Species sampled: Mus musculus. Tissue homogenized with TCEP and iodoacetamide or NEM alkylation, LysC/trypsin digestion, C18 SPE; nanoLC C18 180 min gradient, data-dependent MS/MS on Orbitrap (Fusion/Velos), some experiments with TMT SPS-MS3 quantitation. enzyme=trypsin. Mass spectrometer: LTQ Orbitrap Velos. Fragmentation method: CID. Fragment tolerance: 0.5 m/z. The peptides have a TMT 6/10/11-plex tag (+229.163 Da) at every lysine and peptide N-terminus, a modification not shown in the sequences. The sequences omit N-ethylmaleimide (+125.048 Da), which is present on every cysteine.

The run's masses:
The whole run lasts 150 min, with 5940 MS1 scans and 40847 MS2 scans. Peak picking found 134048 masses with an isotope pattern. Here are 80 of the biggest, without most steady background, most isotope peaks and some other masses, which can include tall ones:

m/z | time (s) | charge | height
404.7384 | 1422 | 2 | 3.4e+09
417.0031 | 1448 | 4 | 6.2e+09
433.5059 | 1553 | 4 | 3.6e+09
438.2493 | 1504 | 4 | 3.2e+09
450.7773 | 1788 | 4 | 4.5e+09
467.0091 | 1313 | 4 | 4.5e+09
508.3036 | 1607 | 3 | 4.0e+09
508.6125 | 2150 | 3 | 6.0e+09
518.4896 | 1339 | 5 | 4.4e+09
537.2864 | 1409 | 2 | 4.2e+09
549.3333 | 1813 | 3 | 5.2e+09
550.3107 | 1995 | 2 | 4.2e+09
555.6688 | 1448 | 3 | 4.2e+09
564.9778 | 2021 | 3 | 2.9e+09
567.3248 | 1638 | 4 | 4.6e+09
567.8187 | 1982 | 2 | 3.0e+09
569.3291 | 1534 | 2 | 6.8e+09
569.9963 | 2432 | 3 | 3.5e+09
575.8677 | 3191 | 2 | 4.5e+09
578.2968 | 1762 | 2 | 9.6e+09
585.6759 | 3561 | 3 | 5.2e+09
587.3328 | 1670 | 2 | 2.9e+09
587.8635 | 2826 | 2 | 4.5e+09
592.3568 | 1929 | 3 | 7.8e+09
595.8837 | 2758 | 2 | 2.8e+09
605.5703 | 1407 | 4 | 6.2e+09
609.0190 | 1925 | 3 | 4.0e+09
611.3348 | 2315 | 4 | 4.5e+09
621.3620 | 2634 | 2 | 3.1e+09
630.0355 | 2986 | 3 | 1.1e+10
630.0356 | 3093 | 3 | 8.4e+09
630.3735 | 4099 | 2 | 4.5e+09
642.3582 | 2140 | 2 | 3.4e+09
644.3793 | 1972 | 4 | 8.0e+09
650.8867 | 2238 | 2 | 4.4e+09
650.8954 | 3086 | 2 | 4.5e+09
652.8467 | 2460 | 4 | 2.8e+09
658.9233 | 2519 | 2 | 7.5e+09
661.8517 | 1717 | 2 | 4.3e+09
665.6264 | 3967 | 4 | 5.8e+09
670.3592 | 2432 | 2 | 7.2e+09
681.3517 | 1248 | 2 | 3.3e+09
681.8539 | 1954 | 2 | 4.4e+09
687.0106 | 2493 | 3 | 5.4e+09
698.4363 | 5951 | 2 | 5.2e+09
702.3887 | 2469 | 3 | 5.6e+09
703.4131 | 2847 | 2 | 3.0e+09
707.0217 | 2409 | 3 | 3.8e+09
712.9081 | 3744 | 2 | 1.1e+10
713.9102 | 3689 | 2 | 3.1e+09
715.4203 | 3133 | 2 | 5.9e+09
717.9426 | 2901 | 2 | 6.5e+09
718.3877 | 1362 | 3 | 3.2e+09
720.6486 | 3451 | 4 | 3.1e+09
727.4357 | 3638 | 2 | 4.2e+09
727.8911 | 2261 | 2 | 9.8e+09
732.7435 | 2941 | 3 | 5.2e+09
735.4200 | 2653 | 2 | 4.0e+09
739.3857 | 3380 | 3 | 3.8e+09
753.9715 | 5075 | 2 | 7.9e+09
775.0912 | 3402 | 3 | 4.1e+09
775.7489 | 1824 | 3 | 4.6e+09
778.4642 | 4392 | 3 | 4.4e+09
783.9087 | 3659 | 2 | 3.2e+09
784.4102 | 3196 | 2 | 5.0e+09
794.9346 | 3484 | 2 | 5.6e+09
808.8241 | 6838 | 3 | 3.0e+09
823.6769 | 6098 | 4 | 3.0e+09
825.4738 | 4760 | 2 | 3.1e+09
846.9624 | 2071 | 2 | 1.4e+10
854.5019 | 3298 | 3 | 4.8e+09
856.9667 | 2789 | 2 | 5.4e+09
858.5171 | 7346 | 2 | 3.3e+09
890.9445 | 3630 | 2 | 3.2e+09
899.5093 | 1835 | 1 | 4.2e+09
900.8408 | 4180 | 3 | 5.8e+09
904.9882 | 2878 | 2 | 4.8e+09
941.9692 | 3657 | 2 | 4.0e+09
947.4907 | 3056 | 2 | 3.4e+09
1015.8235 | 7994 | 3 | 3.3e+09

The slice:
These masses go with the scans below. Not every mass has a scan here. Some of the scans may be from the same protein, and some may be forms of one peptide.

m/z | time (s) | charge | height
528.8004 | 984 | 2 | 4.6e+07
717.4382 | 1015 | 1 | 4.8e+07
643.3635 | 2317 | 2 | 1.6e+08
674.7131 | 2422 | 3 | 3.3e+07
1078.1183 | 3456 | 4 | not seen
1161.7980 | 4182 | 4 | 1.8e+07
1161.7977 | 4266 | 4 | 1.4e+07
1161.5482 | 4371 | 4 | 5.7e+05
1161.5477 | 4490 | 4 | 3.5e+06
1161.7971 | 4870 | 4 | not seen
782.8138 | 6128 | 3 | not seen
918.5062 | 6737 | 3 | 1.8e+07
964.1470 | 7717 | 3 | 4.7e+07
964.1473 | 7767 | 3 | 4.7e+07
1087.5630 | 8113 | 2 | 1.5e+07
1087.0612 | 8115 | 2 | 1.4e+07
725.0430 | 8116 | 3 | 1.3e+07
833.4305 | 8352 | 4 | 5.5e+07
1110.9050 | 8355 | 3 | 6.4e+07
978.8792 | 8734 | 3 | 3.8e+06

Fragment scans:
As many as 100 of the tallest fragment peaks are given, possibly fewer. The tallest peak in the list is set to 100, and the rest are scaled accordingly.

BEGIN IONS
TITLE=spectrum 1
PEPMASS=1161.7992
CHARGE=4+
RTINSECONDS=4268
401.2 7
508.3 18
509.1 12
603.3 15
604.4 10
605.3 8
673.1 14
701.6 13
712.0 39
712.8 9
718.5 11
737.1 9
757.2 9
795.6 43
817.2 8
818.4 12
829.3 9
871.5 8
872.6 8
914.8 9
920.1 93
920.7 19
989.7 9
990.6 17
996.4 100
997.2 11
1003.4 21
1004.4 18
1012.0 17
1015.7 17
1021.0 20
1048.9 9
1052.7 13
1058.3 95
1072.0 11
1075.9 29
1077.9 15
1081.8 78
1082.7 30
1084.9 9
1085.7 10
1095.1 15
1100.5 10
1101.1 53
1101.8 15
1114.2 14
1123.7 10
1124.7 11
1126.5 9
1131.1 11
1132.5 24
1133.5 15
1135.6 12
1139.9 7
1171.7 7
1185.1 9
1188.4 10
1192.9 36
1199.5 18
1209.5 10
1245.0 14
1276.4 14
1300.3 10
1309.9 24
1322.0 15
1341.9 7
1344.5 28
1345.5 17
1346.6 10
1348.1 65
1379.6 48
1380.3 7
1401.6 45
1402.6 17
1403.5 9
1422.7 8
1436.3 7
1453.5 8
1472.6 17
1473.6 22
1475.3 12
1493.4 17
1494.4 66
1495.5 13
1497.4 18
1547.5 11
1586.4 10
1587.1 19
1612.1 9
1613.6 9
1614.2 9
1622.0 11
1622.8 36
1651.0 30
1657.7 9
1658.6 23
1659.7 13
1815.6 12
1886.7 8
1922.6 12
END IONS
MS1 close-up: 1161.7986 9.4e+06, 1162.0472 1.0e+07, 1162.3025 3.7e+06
Top hit: KVDVDEYDENKFVDEEDGGDGQAGPDEGEVDSCLR as its M+1 isotope (possible) or KVDVDEYDEN[+0.9840]KFVDEEDGGDGQAGPDEGEVDSCLR (unlikely) or KVDVDEYDENKFVDEEDGGDGQ[+0.9840]AGPDEGEVDSCLR (unlikely)
From: Actin-related protein 2/3 complex subunit 5 (Arpc5, Q9CPW4)
Interpreted peaks (best match): b3++ (401.2); b5++ (508.3); y4 (603.3); b8++ (712.0); y5 (718.5); y13++ (737.1); y15++ (829.3); a4 (872.6); b17+++ (920.1); b20+++ (996.4); y8 (1003.4); b11++ (1012.0); b5 (1015.7); b22+++ (1058.3); b23+++ (1081.8); b12++ (1085.7); y9 (1132.5); y9 isotope (1133.5); y22++ (1188.4); b14++ (1192.9); b16++ (1322.0); y11 (1344.5); y11 isotope (1345.5); b17++ (1379.6); y12 (1401.6); y12 isotope (1402.6); b8 (1422.7); b19++ (1436.3); y13 (1472.6); b22++ (1586.4); b23++ (1622.0); y15 (1657.7); y18 (1886.7)

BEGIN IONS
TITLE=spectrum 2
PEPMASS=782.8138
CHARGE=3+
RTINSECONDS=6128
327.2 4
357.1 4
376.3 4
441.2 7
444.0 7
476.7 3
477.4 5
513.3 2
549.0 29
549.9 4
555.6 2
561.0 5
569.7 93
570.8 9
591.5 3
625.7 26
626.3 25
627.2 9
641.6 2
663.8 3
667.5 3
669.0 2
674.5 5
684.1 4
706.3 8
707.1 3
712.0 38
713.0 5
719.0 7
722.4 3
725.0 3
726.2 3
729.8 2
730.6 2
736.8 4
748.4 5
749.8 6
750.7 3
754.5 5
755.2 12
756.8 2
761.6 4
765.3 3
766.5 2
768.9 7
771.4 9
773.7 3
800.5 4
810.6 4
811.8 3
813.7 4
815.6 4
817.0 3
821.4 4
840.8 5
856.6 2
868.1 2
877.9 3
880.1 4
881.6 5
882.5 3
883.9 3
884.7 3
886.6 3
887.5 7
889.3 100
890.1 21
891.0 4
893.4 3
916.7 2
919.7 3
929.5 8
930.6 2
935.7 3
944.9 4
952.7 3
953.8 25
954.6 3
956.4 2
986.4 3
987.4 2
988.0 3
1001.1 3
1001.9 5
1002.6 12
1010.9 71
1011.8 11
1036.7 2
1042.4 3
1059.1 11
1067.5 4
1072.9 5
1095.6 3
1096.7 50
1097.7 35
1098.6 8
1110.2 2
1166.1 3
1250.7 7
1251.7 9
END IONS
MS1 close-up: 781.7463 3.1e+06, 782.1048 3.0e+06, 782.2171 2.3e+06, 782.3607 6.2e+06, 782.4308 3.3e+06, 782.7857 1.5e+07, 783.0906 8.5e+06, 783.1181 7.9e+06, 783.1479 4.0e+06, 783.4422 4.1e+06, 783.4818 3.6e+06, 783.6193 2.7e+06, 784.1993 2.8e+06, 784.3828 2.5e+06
Top hit: SPVSPLAAQGIPLPAQLTK (probable)
From: BTB/POZ domain-containing protein KCTD15 (Kctd15, Q8K0E1)
Interpreted peaks: y1 (376.3); y2 (477.4); b3 (513.3); y8++ (549.0); b10++ (569.7); b11++ (626.3); b6 (810.6); b6 isotope (811.8); b7 (881.6); b7 isotope (882.5); y6 (886.6); b8 (952.7); y8 (1096.7); y8 isotope (1097.7); b11 (1250.7)

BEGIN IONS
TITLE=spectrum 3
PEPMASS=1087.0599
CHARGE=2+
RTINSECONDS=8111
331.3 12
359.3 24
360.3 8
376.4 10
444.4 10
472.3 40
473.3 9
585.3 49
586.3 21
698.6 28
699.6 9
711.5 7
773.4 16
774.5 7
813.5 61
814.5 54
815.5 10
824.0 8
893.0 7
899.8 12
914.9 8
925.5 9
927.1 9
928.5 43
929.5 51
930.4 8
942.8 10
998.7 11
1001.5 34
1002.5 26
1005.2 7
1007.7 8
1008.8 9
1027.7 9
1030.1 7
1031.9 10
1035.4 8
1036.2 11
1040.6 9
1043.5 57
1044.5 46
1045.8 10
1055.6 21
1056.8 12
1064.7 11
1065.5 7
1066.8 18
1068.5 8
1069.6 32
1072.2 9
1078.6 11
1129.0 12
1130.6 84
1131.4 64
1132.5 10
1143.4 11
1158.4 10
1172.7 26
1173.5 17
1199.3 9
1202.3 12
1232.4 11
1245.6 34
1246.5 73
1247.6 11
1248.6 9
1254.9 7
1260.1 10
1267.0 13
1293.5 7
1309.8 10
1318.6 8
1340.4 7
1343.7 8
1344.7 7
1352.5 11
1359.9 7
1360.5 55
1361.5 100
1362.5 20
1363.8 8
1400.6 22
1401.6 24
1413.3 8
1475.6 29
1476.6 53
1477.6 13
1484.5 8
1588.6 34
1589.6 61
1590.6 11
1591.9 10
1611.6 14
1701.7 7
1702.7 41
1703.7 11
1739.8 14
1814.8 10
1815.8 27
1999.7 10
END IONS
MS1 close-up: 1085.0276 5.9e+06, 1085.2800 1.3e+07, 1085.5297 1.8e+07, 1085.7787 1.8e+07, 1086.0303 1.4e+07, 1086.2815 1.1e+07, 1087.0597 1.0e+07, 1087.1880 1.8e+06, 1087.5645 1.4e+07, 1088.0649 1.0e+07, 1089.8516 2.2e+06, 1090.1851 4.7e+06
Top hit: EIILDDDECPLQIFR (confident)
From: Afadin (Afdn, Q9QZQ1)
Interpreted peaks: a1 (331.3); b1 (359.3); b1 isotope (360.3); b2 (472.3); b2 isotope (473.3); b3 (585.3); b3 isotope (586.3); y6 (773.4); y6 isotope (774.5); b5 (813.5); b6 (928.5); y7 (1001.5); y7 isotope (1002.5); b7 (1043.5); b7 isotope (1044.5); y8 (1130.6); y8 isotope (1131.4); y9 (1245.6); y10 (1360.5); b9 (1400.6); b9 isotope (1401.6); y11 (1475.6); y12 (1588.6); y13 (1701.7); y14 (1814.8)

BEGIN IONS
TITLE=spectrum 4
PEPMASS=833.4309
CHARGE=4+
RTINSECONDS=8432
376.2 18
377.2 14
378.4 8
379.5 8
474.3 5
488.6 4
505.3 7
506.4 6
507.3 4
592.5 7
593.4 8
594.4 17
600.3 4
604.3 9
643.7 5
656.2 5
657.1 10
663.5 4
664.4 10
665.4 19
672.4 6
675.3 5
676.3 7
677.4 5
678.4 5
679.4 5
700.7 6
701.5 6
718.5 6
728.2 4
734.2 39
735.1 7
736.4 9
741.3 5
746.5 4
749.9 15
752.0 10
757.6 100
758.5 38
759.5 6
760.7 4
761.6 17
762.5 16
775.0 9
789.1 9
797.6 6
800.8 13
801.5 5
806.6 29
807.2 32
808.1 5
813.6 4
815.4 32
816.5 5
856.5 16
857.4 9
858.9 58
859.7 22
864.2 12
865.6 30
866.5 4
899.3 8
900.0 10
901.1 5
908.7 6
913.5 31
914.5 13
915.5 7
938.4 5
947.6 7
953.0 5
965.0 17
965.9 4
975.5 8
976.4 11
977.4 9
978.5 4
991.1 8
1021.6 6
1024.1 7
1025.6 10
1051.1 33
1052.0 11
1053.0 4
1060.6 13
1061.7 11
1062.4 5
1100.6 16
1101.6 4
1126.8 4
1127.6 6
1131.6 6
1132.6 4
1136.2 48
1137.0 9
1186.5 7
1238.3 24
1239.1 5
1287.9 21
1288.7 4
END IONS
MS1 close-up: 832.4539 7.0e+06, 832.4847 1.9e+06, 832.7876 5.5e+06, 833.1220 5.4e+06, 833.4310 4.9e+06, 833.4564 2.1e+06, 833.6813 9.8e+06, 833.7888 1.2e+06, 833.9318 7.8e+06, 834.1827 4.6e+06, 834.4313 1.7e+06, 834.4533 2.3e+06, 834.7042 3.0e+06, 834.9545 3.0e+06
Top hit: GSDDPDQIREGVLDAMGDVAFGVPSVIVSR (confident)
From: Carboxylesterase 1F (Ces1f, Q91WU0)
Interpreted peaks: y7++ (379.5); y4 (474.3); b4 (604.3); b12++ (749.9); y7 (757.6); y7 isotope (758.5); b13++ (806.6); y8 (856.5); y8 isotope (857.4); b14++ (864.2); b15++ (899.3); y9 (913.5); y9 isotope (914.5); b16++ (965.0); b18++ (1051.1); y10 (1060.6); y10 isotope (1061.7); b19++ (1100.6); y11 (1131.6); y11 isotope (1132.6); b20++ (1136.2); b22++ (1238.3); b23++ (1287.9)

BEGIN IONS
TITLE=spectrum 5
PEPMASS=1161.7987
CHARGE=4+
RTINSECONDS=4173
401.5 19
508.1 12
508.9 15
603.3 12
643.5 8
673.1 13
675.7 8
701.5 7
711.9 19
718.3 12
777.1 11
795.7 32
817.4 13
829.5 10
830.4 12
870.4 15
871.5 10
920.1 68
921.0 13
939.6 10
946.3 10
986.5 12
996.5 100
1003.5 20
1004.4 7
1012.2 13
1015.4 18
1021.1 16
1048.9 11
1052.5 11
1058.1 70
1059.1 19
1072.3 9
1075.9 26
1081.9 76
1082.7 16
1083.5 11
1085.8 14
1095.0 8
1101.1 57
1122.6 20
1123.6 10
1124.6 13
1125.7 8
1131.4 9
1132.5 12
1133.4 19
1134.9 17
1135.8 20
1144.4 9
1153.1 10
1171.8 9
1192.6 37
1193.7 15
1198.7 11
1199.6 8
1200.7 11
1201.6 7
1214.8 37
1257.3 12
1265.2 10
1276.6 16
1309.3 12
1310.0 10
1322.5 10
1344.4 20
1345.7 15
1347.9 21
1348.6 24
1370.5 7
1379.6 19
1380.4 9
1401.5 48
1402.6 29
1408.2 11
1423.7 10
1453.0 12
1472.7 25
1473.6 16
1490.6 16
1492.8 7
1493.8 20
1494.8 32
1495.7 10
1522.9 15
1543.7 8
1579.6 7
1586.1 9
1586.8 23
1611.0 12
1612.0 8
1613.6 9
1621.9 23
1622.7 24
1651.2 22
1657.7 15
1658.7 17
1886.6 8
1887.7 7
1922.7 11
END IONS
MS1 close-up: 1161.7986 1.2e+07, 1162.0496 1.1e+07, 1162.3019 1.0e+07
Top hit: KVDVDEYDENKFVDEEDGGDGQAGPDEGEVDSCLR as its M+1 isotope (probable)
From: Actin-related protein 2/3 complex subunit 5 (Arpc5, Q9CPW4)
Interpreted peaks: b3++ (401.5); y4 (603.3); b8++ (711.9); y5 (718.3); y6 (817.4); y15++ (829.5); b17+++ (920.1); y7 (946.3); y8-NH3 (986.5); b20+++ (996.5); y8 (1003.5); y8 isotope (1004.4); b11++ (1012.2); b21+++ or b5 (1015.4); b22+++ (1058.1); b23+++ (1081.9); b12++ (1085.8); y9 (1132.5); b6 (1144.4); b14++ (1192.6); b15++ (1257.3); y11 (1344.4); b17++ (1379.6); y12 (1401.5); y12 isotope (1402.6); y13 (1472.7); y13 isotope (1473.6); b34+++ (1490.6); b20++ (1493.8); b22++ (1586.8); b23++ (1621.9); y15 (1657.7); y15 isotope (1658.7); y18 (1886.6); y18 isotope (1887.7)

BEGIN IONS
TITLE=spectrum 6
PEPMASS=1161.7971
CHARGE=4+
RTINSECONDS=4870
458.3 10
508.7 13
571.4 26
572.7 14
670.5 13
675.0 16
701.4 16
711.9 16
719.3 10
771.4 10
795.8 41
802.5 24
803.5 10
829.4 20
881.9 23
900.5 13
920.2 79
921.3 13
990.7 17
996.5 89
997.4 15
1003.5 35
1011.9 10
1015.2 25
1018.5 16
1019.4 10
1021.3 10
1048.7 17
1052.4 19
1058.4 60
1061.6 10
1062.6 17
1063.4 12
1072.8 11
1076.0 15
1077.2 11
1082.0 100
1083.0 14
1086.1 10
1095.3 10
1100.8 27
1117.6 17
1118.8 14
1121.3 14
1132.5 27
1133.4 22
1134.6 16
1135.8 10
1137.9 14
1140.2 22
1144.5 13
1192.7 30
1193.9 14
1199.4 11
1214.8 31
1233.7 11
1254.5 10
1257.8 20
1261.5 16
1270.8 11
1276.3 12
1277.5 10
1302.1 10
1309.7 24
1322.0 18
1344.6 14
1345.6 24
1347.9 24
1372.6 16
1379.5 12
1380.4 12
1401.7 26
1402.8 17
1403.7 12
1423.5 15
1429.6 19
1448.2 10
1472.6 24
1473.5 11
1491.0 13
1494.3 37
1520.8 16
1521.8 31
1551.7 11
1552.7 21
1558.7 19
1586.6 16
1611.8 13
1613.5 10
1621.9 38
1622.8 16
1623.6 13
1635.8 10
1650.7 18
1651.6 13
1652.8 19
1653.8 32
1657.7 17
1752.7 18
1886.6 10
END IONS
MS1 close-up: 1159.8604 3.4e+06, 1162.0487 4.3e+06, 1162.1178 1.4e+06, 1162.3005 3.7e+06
Top hit: KVDVDEYDEN[+0.9840]KFVDEEDGGDGQAGPDEGEVDSCLR (likely) or KVDVDEYDENKFVDEEDGGDGQAGPDEGEVDSCLR as its M+1 isotope (unlikely)
The 1 Da shift has two readings: isotope or deamidation.
From: Actin-related protein 2/3 complex subunit 5 (Arpc5, Q9CPW4)
Interpreted peaks (best match): b8++ (711.9); y15++ (829.4); b4 (900.5); b17+++ (920.2); b20+++ (996.5); y8 (1003.5); b22+++ (1058.4); b23+++ (1082.0); b12++ (1086.1); y9 (1132.5); y9 isotope (1133.4); b6 (1144.5); b27+++ (1214.8); b15++ (1257.8); y11 (1344.6); b17++ (1379.5); y12 (1401.7); y12 isotope (1402.8); y13 (1472.6); y13 isotope (1473.5); b20++ (1494.3); b9 (1551.7); y27++ (1611.8); b23-H2O++ (1613.5); b23++ (1621.9); b24++ (1650.7); y15 (1657.7); y18 (1886.6)

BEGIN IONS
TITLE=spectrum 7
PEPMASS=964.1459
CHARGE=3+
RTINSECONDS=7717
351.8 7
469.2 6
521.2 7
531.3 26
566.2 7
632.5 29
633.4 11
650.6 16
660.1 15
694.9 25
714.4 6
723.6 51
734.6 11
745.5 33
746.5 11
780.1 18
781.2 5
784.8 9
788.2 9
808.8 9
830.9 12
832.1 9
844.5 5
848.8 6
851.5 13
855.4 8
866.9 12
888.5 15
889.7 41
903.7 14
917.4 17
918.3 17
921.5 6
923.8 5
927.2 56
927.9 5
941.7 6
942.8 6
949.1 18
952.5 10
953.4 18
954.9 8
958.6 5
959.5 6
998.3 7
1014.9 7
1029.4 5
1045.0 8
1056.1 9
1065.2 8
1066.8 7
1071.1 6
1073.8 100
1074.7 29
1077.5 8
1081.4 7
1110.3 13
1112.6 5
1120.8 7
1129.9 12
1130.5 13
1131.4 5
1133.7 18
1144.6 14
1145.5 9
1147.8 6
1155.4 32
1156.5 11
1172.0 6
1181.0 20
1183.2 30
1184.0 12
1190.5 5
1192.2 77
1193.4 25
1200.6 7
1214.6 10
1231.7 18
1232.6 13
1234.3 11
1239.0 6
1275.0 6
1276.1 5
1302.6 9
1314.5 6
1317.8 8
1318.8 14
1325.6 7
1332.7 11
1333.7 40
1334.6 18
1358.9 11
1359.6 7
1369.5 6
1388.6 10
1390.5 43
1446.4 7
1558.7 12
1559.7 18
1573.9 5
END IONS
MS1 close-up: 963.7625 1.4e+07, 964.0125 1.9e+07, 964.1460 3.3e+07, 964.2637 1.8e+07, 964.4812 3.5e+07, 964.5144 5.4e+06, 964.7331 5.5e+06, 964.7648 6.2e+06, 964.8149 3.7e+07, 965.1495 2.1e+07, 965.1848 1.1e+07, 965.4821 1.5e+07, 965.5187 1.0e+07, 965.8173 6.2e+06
Top hit: LNEDMACSVAGITSDANVLTNELR (confident)
From: Proteasome subunit alpha type-4 (Psma4, Q9R1P0)
Interpreted peaks: y4 (531.3); y5 (632.5); y5 isotope (633.4); y13++ (723.6); y6 (745.5); y6 isotope (746.5); b12++ (780.1); b13++ (830.9); y7 (844.5); b6 (903.7); y8-NH3 (941.7); b18++ (1073.8); b19++ (1130.5); y10 (1144.6); y10 isotope (1145.5); b20++ (1181.0); b8-H2O (1200.6); y11-NH3 (1214.6); y11 (1231.7); y11 isotope (1232.6); b22++ (1302.6); b9 (1317.8); y12 (1332.7); b23++ (1358.9); b10 (1388.6); b12 (1558.7); y15 (1573.9)

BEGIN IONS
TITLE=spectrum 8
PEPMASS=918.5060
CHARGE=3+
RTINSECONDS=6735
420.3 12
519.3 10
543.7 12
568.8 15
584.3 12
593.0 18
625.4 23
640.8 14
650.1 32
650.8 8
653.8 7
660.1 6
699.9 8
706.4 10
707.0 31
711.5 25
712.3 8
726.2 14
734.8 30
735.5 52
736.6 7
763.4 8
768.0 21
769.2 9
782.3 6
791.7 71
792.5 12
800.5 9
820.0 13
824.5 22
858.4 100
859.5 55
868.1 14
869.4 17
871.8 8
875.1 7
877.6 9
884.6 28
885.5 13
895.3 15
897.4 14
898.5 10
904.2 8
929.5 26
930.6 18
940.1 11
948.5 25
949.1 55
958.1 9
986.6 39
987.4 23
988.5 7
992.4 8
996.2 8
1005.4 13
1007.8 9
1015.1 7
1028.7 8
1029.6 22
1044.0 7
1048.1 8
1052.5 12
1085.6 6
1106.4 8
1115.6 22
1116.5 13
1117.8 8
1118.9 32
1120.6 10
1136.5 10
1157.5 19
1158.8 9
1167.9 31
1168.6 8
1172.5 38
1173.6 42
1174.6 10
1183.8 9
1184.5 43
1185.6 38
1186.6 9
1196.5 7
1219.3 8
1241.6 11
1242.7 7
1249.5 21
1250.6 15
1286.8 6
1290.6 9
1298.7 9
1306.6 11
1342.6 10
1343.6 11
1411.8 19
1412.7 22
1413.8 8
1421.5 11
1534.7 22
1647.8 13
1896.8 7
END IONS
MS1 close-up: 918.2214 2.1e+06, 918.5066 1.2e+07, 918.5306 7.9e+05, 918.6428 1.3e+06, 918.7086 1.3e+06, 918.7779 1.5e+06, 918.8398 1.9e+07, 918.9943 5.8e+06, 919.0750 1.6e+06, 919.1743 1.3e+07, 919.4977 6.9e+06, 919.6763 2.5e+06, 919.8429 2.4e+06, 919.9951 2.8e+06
Top hit: EIINTIDGVGGLGIGEGAPEIVTGSR (confident)
From: Dynein axonemal assembly factor 10 (Dnaaf10, Q8BGF3)
Interpreted peaks: y4 (420.3); y5 (519.3); b9++ (593.0); b11++ (650.1); b13++ (734.8); b14++ (791.7); b5 (800.5); b15++ (820.0); y8 (858.4); y8 isotope (859.5); b16++ (884.6); b17-H2O++ (904.2); y9 (929.5); y9 isotope (930.6); b18++ (948.5); y10 (986.6); y10 isotope (987.4); b7 (1028.7); b20-H2O++ (1052.5); b8 (1085.6); y11 (1115.6); y11 isotope (1116.5); b22-H2O++ (1158.8); b22++ (1167.9); y12 (1172.5); b9 (1184.5); b9 isotope (1185.6); b10 (1241.6); b10 isotope (1242.7); b25++ (1290.6); b11 (1298.7); y14 (1342.6); y14 isotope (1343.6); b12 (1411.8)

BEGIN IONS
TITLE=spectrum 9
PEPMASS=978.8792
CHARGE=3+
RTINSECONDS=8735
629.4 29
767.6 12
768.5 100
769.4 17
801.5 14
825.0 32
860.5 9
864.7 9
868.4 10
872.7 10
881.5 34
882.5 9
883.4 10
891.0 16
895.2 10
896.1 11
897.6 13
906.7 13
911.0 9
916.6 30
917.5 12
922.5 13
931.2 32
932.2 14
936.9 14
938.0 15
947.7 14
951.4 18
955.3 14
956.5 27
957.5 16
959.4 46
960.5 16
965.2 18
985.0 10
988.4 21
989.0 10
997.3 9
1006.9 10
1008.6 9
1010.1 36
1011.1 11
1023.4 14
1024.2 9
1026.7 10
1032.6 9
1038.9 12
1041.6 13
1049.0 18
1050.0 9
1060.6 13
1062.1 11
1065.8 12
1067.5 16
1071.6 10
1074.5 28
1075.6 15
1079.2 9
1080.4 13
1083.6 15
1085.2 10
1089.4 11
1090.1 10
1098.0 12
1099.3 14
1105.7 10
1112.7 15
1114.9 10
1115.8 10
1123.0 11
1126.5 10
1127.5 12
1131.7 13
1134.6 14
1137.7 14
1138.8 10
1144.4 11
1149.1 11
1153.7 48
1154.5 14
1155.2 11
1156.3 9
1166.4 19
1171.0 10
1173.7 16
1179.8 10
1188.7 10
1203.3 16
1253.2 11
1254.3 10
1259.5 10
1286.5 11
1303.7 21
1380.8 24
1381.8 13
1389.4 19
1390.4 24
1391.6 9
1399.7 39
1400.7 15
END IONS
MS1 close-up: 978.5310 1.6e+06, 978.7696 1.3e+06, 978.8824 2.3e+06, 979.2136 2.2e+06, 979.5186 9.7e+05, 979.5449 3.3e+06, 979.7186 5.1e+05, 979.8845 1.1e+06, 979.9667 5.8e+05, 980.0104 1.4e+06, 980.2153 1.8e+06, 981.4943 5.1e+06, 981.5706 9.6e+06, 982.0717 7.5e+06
Top hit: VTELEDKFDLLVDTNDVILER (confident)
From: Exosome complex component 10 (Exosc10, P56960)
Interpreted peaks: y5 (629.4); b9++ (768.5); b5 (801.5); b10++ (825.0); b11++ (881.5); b6 (916.6); b6 isotope (917.5); b12++ (931.2); y8 (959.4); y8 isotope (960.5); y15++ (1010.1); y16++ (1067.5); y9 (1074.5); y9 isotope (1075.6); b16++ (1153.7); y18++ (1188.7); b17++ (1203.3); y19++ (1253.2); y11 (1286.5); y20++ (1303.7); b20++ (1380.8); y12 (1399.7); y12 isotope (1400.7)

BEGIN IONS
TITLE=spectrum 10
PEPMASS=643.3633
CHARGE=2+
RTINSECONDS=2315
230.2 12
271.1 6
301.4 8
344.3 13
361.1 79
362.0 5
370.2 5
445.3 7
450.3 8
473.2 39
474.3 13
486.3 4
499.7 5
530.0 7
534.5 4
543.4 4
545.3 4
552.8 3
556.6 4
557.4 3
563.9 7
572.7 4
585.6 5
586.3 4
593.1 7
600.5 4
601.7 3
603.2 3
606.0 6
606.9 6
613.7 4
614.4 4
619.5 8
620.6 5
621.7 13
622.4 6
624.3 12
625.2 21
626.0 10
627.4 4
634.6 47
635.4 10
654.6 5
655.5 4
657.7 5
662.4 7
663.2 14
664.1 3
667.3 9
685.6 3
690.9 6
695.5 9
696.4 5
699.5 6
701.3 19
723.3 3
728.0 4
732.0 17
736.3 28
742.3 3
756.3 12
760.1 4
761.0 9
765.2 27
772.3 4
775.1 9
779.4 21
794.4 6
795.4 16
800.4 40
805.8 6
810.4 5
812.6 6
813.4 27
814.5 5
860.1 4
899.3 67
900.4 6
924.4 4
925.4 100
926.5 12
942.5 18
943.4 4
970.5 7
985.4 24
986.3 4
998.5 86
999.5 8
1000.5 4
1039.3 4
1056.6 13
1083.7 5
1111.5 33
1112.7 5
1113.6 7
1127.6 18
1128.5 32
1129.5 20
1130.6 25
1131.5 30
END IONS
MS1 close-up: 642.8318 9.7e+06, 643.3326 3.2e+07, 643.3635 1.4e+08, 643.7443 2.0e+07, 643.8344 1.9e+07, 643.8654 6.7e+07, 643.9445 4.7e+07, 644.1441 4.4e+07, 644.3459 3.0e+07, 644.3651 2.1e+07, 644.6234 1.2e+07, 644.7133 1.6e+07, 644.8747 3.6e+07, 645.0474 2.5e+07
Top hit: NECVVVIR (confident)
From: Eukaryotic translation initiation factor 2 subunit 1 (Eif2s1, Q6ZWX6)
Interpreted peaks: y2-NH3 (271.1); b1 (344.3); y3-NH3 (370.2); a2 (445.3); b2 (473.2); b2 isotope (474.3); y4 (486.3); prec-H2O++ (634.6); b3 (701.3); a4 (772.3); b4 (800.4); y6 (813.4); y6 isotope (814.5); b5 (899.3); b5 isotope (900.4); y7-H2O (924.4); y7-NH3 (925.4); y7-NH3 isotope (926.5); y7 (942.5); y7 isotope (943.4); b6 (998.5); b6 isotope (999.5); b7 (1111.5); b7 isotope (1112.7)

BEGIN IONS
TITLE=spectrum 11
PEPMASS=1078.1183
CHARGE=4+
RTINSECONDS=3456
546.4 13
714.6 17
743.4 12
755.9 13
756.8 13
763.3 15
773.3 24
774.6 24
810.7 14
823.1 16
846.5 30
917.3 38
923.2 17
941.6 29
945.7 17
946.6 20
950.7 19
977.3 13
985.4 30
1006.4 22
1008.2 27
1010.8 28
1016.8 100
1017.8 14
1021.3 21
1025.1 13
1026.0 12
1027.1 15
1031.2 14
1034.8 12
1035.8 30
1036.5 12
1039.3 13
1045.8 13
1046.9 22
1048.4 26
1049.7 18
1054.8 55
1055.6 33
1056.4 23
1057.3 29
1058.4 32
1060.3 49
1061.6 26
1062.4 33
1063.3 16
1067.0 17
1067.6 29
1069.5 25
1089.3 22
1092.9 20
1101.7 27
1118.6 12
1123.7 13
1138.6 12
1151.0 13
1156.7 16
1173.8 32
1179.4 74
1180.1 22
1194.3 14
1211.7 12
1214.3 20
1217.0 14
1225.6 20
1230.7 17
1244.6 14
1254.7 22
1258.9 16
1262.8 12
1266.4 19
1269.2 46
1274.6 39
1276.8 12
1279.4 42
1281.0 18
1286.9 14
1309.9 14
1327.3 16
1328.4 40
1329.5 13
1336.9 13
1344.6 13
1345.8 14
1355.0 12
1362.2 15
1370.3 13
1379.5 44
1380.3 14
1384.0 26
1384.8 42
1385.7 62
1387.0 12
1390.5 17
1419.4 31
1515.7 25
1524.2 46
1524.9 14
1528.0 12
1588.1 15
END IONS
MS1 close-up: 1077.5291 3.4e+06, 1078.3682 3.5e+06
Top hit: SQTLNPASFSPLATQAKPEKPSTLQRPQETVIR as its M+1 isotope (likely)
From: Afadin (Afdn, Q9QZQ1), if the peptide is right
Interpreted peaks: b3 (546.4); b5 (773.3); b7 or y14++ (941.6); y16++ (1054.8); y28+++ (1179.4); b19++ (1214.3); y18++ (1269.2); b29+++ (1274.6); y23++ (1524.2); y13 (1524.9)

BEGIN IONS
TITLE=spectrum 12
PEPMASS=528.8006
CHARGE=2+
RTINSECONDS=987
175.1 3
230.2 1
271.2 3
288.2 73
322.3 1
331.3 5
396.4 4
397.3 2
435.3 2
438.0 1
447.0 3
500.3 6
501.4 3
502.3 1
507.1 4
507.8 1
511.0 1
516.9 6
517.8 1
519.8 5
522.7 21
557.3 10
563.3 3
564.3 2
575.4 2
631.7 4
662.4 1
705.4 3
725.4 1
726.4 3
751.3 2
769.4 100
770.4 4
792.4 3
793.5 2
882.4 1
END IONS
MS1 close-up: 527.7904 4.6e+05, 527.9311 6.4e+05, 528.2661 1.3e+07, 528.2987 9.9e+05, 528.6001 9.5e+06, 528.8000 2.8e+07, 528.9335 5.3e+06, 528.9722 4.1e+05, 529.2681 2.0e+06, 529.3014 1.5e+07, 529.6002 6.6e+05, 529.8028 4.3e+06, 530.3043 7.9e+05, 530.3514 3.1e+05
Top hit: TPEPDIR (probable)
From: Adiponectin receptor protein 2 (Adipor2, Q8BQS5)
Interpreted peaks: y1 (175.1); y2-NH3 (271.2); y2 (288.2); b1 (331.3); y4 (500.3); prec-H2O++ (519.8); b3 (557.3); y6 (726.4); b5 (769.4); b5 isotope (770.4)

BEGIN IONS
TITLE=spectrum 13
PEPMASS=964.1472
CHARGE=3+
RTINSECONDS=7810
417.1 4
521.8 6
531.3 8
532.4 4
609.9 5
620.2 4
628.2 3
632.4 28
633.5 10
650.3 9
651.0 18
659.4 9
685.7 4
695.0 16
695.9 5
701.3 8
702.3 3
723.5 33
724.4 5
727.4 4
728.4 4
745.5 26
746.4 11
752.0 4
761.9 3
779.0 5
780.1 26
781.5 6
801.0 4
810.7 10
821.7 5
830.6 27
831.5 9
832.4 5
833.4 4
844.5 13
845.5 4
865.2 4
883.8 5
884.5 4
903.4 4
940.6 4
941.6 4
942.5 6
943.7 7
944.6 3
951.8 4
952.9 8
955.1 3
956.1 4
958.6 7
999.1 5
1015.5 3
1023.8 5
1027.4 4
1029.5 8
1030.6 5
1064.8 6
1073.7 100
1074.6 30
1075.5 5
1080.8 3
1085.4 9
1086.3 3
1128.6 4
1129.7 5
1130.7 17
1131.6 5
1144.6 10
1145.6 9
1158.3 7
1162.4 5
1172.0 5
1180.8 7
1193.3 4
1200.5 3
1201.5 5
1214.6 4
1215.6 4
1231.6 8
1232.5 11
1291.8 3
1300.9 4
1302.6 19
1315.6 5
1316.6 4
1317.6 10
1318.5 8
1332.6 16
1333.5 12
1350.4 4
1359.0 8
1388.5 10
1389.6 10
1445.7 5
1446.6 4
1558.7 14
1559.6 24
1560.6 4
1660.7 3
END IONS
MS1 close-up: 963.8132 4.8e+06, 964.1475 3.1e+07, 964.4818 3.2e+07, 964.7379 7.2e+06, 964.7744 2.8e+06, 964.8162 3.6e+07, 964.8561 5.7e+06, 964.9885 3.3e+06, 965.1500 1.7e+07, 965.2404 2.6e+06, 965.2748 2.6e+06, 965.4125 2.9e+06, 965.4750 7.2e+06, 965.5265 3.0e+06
Same precursor as scan 7, but 2 min later. Shared peaks include that scan's y4, y5, y6, y7, y10, y11, y12 and y13++.
Top hit: LNEDMACSVAGITSDANVLTNELR (confident)
From: Proteasome subunit alpha type-4 (Psma4, Q9R1P0)
Interpreted peaks: y4 (531.3); y4 isotope (532.4); y5 (632.4); y5 isotope (633.5); b9++ (659.4); b10++ (695.0); b4 (701.3); b4 isotope (702.3); y13++ (723.5); y6-H2O (727.4); y6 (745.5); y6 isotope (746.4); y14++ (752.0); b12++ (780.1); b13++ (830.6); y7 (844.5); y7 isotope (845.5); b6 (903.4); y8 (958.6); y9 (1029.5); y9 isotope (1030.6); b18++ (1073.7); y10 (1144.6); y10 isotope (1145.6); b8-NH3 (1201.5); y11-NH3 (1214.6); y11 (1231.6); b9 (1317.6); b9 isotope (1318.5); y12 (1332.6); y12 isotope (1333.5); b10 (1388.5); b10 isotope (1389.6); b12 (1558.7)

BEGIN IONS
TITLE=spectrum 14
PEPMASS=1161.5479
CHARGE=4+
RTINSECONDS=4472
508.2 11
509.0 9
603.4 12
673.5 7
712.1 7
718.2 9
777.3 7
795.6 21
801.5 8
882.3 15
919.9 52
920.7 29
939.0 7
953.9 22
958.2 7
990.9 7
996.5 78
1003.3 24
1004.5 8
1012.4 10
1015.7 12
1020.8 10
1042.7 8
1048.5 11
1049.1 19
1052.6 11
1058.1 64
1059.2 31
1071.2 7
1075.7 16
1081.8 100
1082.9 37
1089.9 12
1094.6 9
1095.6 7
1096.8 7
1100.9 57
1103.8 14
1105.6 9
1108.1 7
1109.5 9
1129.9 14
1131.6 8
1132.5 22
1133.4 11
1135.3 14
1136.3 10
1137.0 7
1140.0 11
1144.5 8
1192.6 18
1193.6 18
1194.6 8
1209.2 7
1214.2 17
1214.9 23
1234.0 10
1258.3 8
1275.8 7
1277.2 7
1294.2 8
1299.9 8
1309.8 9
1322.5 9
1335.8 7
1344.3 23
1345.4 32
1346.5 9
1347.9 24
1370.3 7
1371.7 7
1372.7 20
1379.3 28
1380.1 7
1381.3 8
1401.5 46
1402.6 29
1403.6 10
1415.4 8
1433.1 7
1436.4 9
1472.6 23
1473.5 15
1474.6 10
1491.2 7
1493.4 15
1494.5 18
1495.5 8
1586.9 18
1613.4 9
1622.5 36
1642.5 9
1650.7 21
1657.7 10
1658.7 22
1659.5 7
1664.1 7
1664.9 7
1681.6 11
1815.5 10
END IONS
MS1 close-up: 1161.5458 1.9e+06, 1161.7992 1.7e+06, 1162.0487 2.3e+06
Top hit: KVDVDEYDENKFVDEEDGGDGQAGPDEGEVDSCLR (confident)
From: Actin-related protein 2/3 complex subunit 5 (Arpc5, Q9CPW4)
Interpreted peaks: b5++ (508.2); y4 (603.4); b8++ (712.1); y5 (718.2); b3 (801.5); b17+++ (919.9); b20+++ (996.5); y8 (1003.3); y8 isotope (1004.5); b5 (1015.7); b22+++ (1058.1); b23+++ (1081.8); b24+++ (1100.9); y9 (1132.5); y9 isotope (1133.4); b13++ (1135.3); b6 (1144.5); b14++ (1192.6); y11 (1344.3); b31+++ (1347.9); b17-H2O++ (1370.3); b17++ (1379.3); y12 (1401.5); y12 isotope (1402.6); b19++ (1436.4); y13 (1472.6); y13 isotope (1473.5); b24++ (1650.7); y15 (1657.7)

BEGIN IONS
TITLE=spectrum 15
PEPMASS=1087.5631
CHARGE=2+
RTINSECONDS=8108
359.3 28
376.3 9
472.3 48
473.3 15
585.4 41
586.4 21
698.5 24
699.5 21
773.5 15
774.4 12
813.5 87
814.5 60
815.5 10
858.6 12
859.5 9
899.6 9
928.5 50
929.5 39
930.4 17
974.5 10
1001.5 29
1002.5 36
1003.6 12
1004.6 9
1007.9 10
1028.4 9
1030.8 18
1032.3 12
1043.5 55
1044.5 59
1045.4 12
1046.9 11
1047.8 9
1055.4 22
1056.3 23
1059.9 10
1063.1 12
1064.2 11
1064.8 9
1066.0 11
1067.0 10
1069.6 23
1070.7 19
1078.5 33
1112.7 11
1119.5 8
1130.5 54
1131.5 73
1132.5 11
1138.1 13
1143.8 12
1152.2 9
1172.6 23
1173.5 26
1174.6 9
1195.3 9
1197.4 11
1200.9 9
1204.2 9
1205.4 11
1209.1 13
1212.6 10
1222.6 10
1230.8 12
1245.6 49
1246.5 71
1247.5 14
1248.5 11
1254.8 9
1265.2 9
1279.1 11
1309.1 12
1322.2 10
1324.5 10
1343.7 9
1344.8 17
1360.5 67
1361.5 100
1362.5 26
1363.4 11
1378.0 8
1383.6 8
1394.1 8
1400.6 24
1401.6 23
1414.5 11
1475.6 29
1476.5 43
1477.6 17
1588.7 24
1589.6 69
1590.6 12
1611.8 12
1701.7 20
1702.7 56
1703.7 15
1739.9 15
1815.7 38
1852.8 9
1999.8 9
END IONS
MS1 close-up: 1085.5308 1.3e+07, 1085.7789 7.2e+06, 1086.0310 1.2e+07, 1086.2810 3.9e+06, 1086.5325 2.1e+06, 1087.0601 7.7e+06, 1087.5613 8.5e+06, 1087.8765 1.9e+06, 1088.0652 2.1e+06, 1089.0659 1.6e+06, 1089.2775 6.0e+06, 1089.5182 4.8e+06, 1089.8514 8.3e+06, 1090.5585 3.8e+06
Top hit: EIILDDDECPLQIFR as its M+1 isotope (likely) or EIILDDDECPLQ[+0.9840]IFR (unlikely)
The 1 Da shift has two readings: isotope or deamidation.
From: Afadin (Afdn, Q9QZQ1)
Interpreted peaks (best match): b1 (359.3); b2 (472.3); b2 isotope (473.3); b3 (585.4); b3 isotope (586.4); b4 (698.5); y6 (773.5); b5 (813.5); b6 (928.5); y7 (1001.5); b7 (1043.5); y8 (1130.5); b8 (1172.6); y9 (1245.6); y10 (1360.5); b9 (1400.6); b9 isotope (1401.6); y11 (1475.6); y12 (1588.7); y13 (1701.7)

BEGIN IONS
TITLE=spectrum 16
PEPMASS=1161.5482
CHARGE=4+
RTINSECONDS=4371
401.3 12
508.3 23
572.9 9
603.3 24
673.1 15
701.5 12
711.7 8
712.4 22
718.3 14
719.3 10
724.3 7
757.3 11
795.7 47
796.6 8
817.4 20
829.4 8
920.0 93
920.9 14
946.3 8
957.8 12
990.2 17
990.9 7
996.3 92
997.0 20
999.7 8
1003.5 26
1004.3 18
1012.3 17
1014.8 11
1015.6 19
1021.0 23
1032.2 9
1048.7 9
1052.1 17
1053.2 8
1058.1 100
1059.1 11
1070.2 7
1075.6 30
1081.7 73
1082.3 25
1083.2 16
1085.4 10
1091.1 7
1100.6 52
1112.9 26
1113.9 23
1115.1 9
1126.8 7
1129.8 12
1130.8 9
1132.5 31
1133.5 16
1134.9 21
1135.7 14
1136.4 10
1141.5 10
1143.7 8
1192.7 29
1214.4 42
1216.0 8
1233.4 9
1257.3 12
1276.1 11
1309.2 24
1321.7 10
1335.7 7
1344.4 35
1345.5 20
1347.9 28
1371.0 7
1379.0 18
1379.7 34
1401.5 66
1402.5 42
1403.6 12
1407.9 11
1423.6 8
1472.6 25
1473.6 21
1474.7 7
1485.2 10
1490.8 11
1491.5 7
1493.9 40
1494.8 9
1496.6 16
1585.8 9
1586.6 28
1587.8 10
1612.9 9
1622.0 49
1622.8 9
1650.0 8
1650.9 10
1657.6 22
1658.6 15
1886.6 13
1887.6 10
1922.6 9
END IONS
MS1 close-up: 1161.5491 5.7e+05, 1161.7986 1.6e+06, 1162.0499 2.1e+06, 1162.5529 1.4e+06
Same precursor as scan 14, but 2 min earlier. The peaks in common include that scan's y4, y5, y8, y9, y11, y12, y13 and y15.
Top hit: KVDVDEYDENKFVDEEDGGDGQAGPDEGEVDSCLR (confident)
From: Actin-related protein 2/3 complex subunit 5 (Arpc5, Q9CPW4)
Interpreted peaks: b3++ (401.3); b5++ (508.3); b6++ (572.9); y4 (603.3); y11++ (673.1); b8++ (711.7); y5 (718.3); y6 (817.4); y15++ (829.4); b17+++ (920.0); y7 (946.3); b20+++ (996.3); y8 (1003.5); b11++ (1012.3); b5 (1015.6); b22+++ (1058.1); b23+++ (1081.7); b24+++ (1100.6); y28+++ (1112.9); b6-H2O (1126.8); y9 (1132.5); y9 isotope (1133.5); b14++ (1192.7); b27+++ (1214.4); b28+++ (1233.4); b15++ (1257.3); b16++ (1321.7); y11 (1344.4); y11 isotope (1345.5); b31+++ (1347.9); y12 (1401.5); y12 isotope (1402.5); b18++ (1407.9); y13 (1472.6); y13 isotope (1473.6); b20++ (1493.9); b22++ (1586.6); b23-H2O++ (1612.9); b23++ (1622.0); y15 (1657.6); y15 isotope (1658.6); y18 (1886.6); y18 isotope (1887.6)

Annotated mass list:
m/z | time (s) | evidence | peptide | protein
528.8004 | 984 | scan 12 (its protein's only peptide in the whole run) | TPEPDIR | Adipor2 (rests on one peptide)
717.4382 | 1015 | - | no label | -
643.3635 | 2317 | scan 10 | NECVVVIR | Eif2s1
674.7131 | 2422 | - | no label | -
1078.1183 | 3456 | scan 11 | SQTLNPASFSPLATQAKPEKPSTLQRPQETVIR as its M+1 isotope (uncertain) | Afdn, if the peptide is right
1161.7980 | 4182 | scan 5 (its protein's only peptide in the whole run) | KVDVDEYDENKFVDEEDGGDGQAGPDEGEVDSCLR as its M+1 isotope | Arpc5 (rests on one peptide)
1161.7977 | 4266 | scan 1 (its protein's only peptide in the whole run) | KVDVDEYDENKFVDEEDGGDGQAGPDEGEVDSCLR as its M+1 isotope (modification uncertain) | Arpc5 (rests on one peptide)
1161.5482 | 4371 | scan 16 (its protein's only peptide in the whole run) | KVDVDEYDENKFVDEEDGGDGQAGPDEGEVDSCLR | Arpc5 (rests on one peptide)
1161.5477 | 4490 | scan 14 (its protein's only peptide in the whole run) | KVDVDEYDENKFVDEEDGGDGQAGPDEGEVDSCLR | Arpc5 (rests on one peptide)
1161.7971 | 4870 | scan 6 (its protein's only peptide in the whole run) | KVDVDEYDEN[+0.9840]KFVDEEDGGDGQAGPDEGEVDSCLR (uncertain) | Arpc5 (rests on one peptide)
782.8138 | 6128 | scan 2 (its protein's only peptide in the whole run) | SPVSPLAAQGIPLPAQLTK | Kctd15 (rests on one peptide)
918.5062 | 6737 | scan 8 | EIINTIDGVGGLGIGEGAPEIVTGSR | Dnaaf10
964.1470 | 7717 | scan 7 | LNEDMACSVAGITSDANVLTNELR | Psma4
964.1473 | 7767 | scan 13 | LNEDMACSVAGITSDANVLTNELR | Psma4
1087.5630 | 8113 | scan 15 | EIILDDDECPLQIFR as its M+1 isotope (uncertain) | Afdn
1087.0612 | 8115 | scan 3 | EIILDDDECPLQIFR | Afdn
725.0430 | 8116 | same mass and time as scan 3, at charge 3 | EIILDDDECPLQIFR | Afdn
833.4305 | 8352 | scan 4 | GSDDPDQIREGVLDAMGDVAFGVPSVIVSR | Ces1f
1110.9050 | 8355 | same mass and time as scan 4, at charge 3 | GSDDPDQIREGVLDAMGDVAFGVPSVIVSR | Ces1f
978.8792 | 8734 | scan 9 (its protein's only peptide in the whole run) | VTELEDKFDLLVDTNDVILER | Exosc10 (rests on one peptide)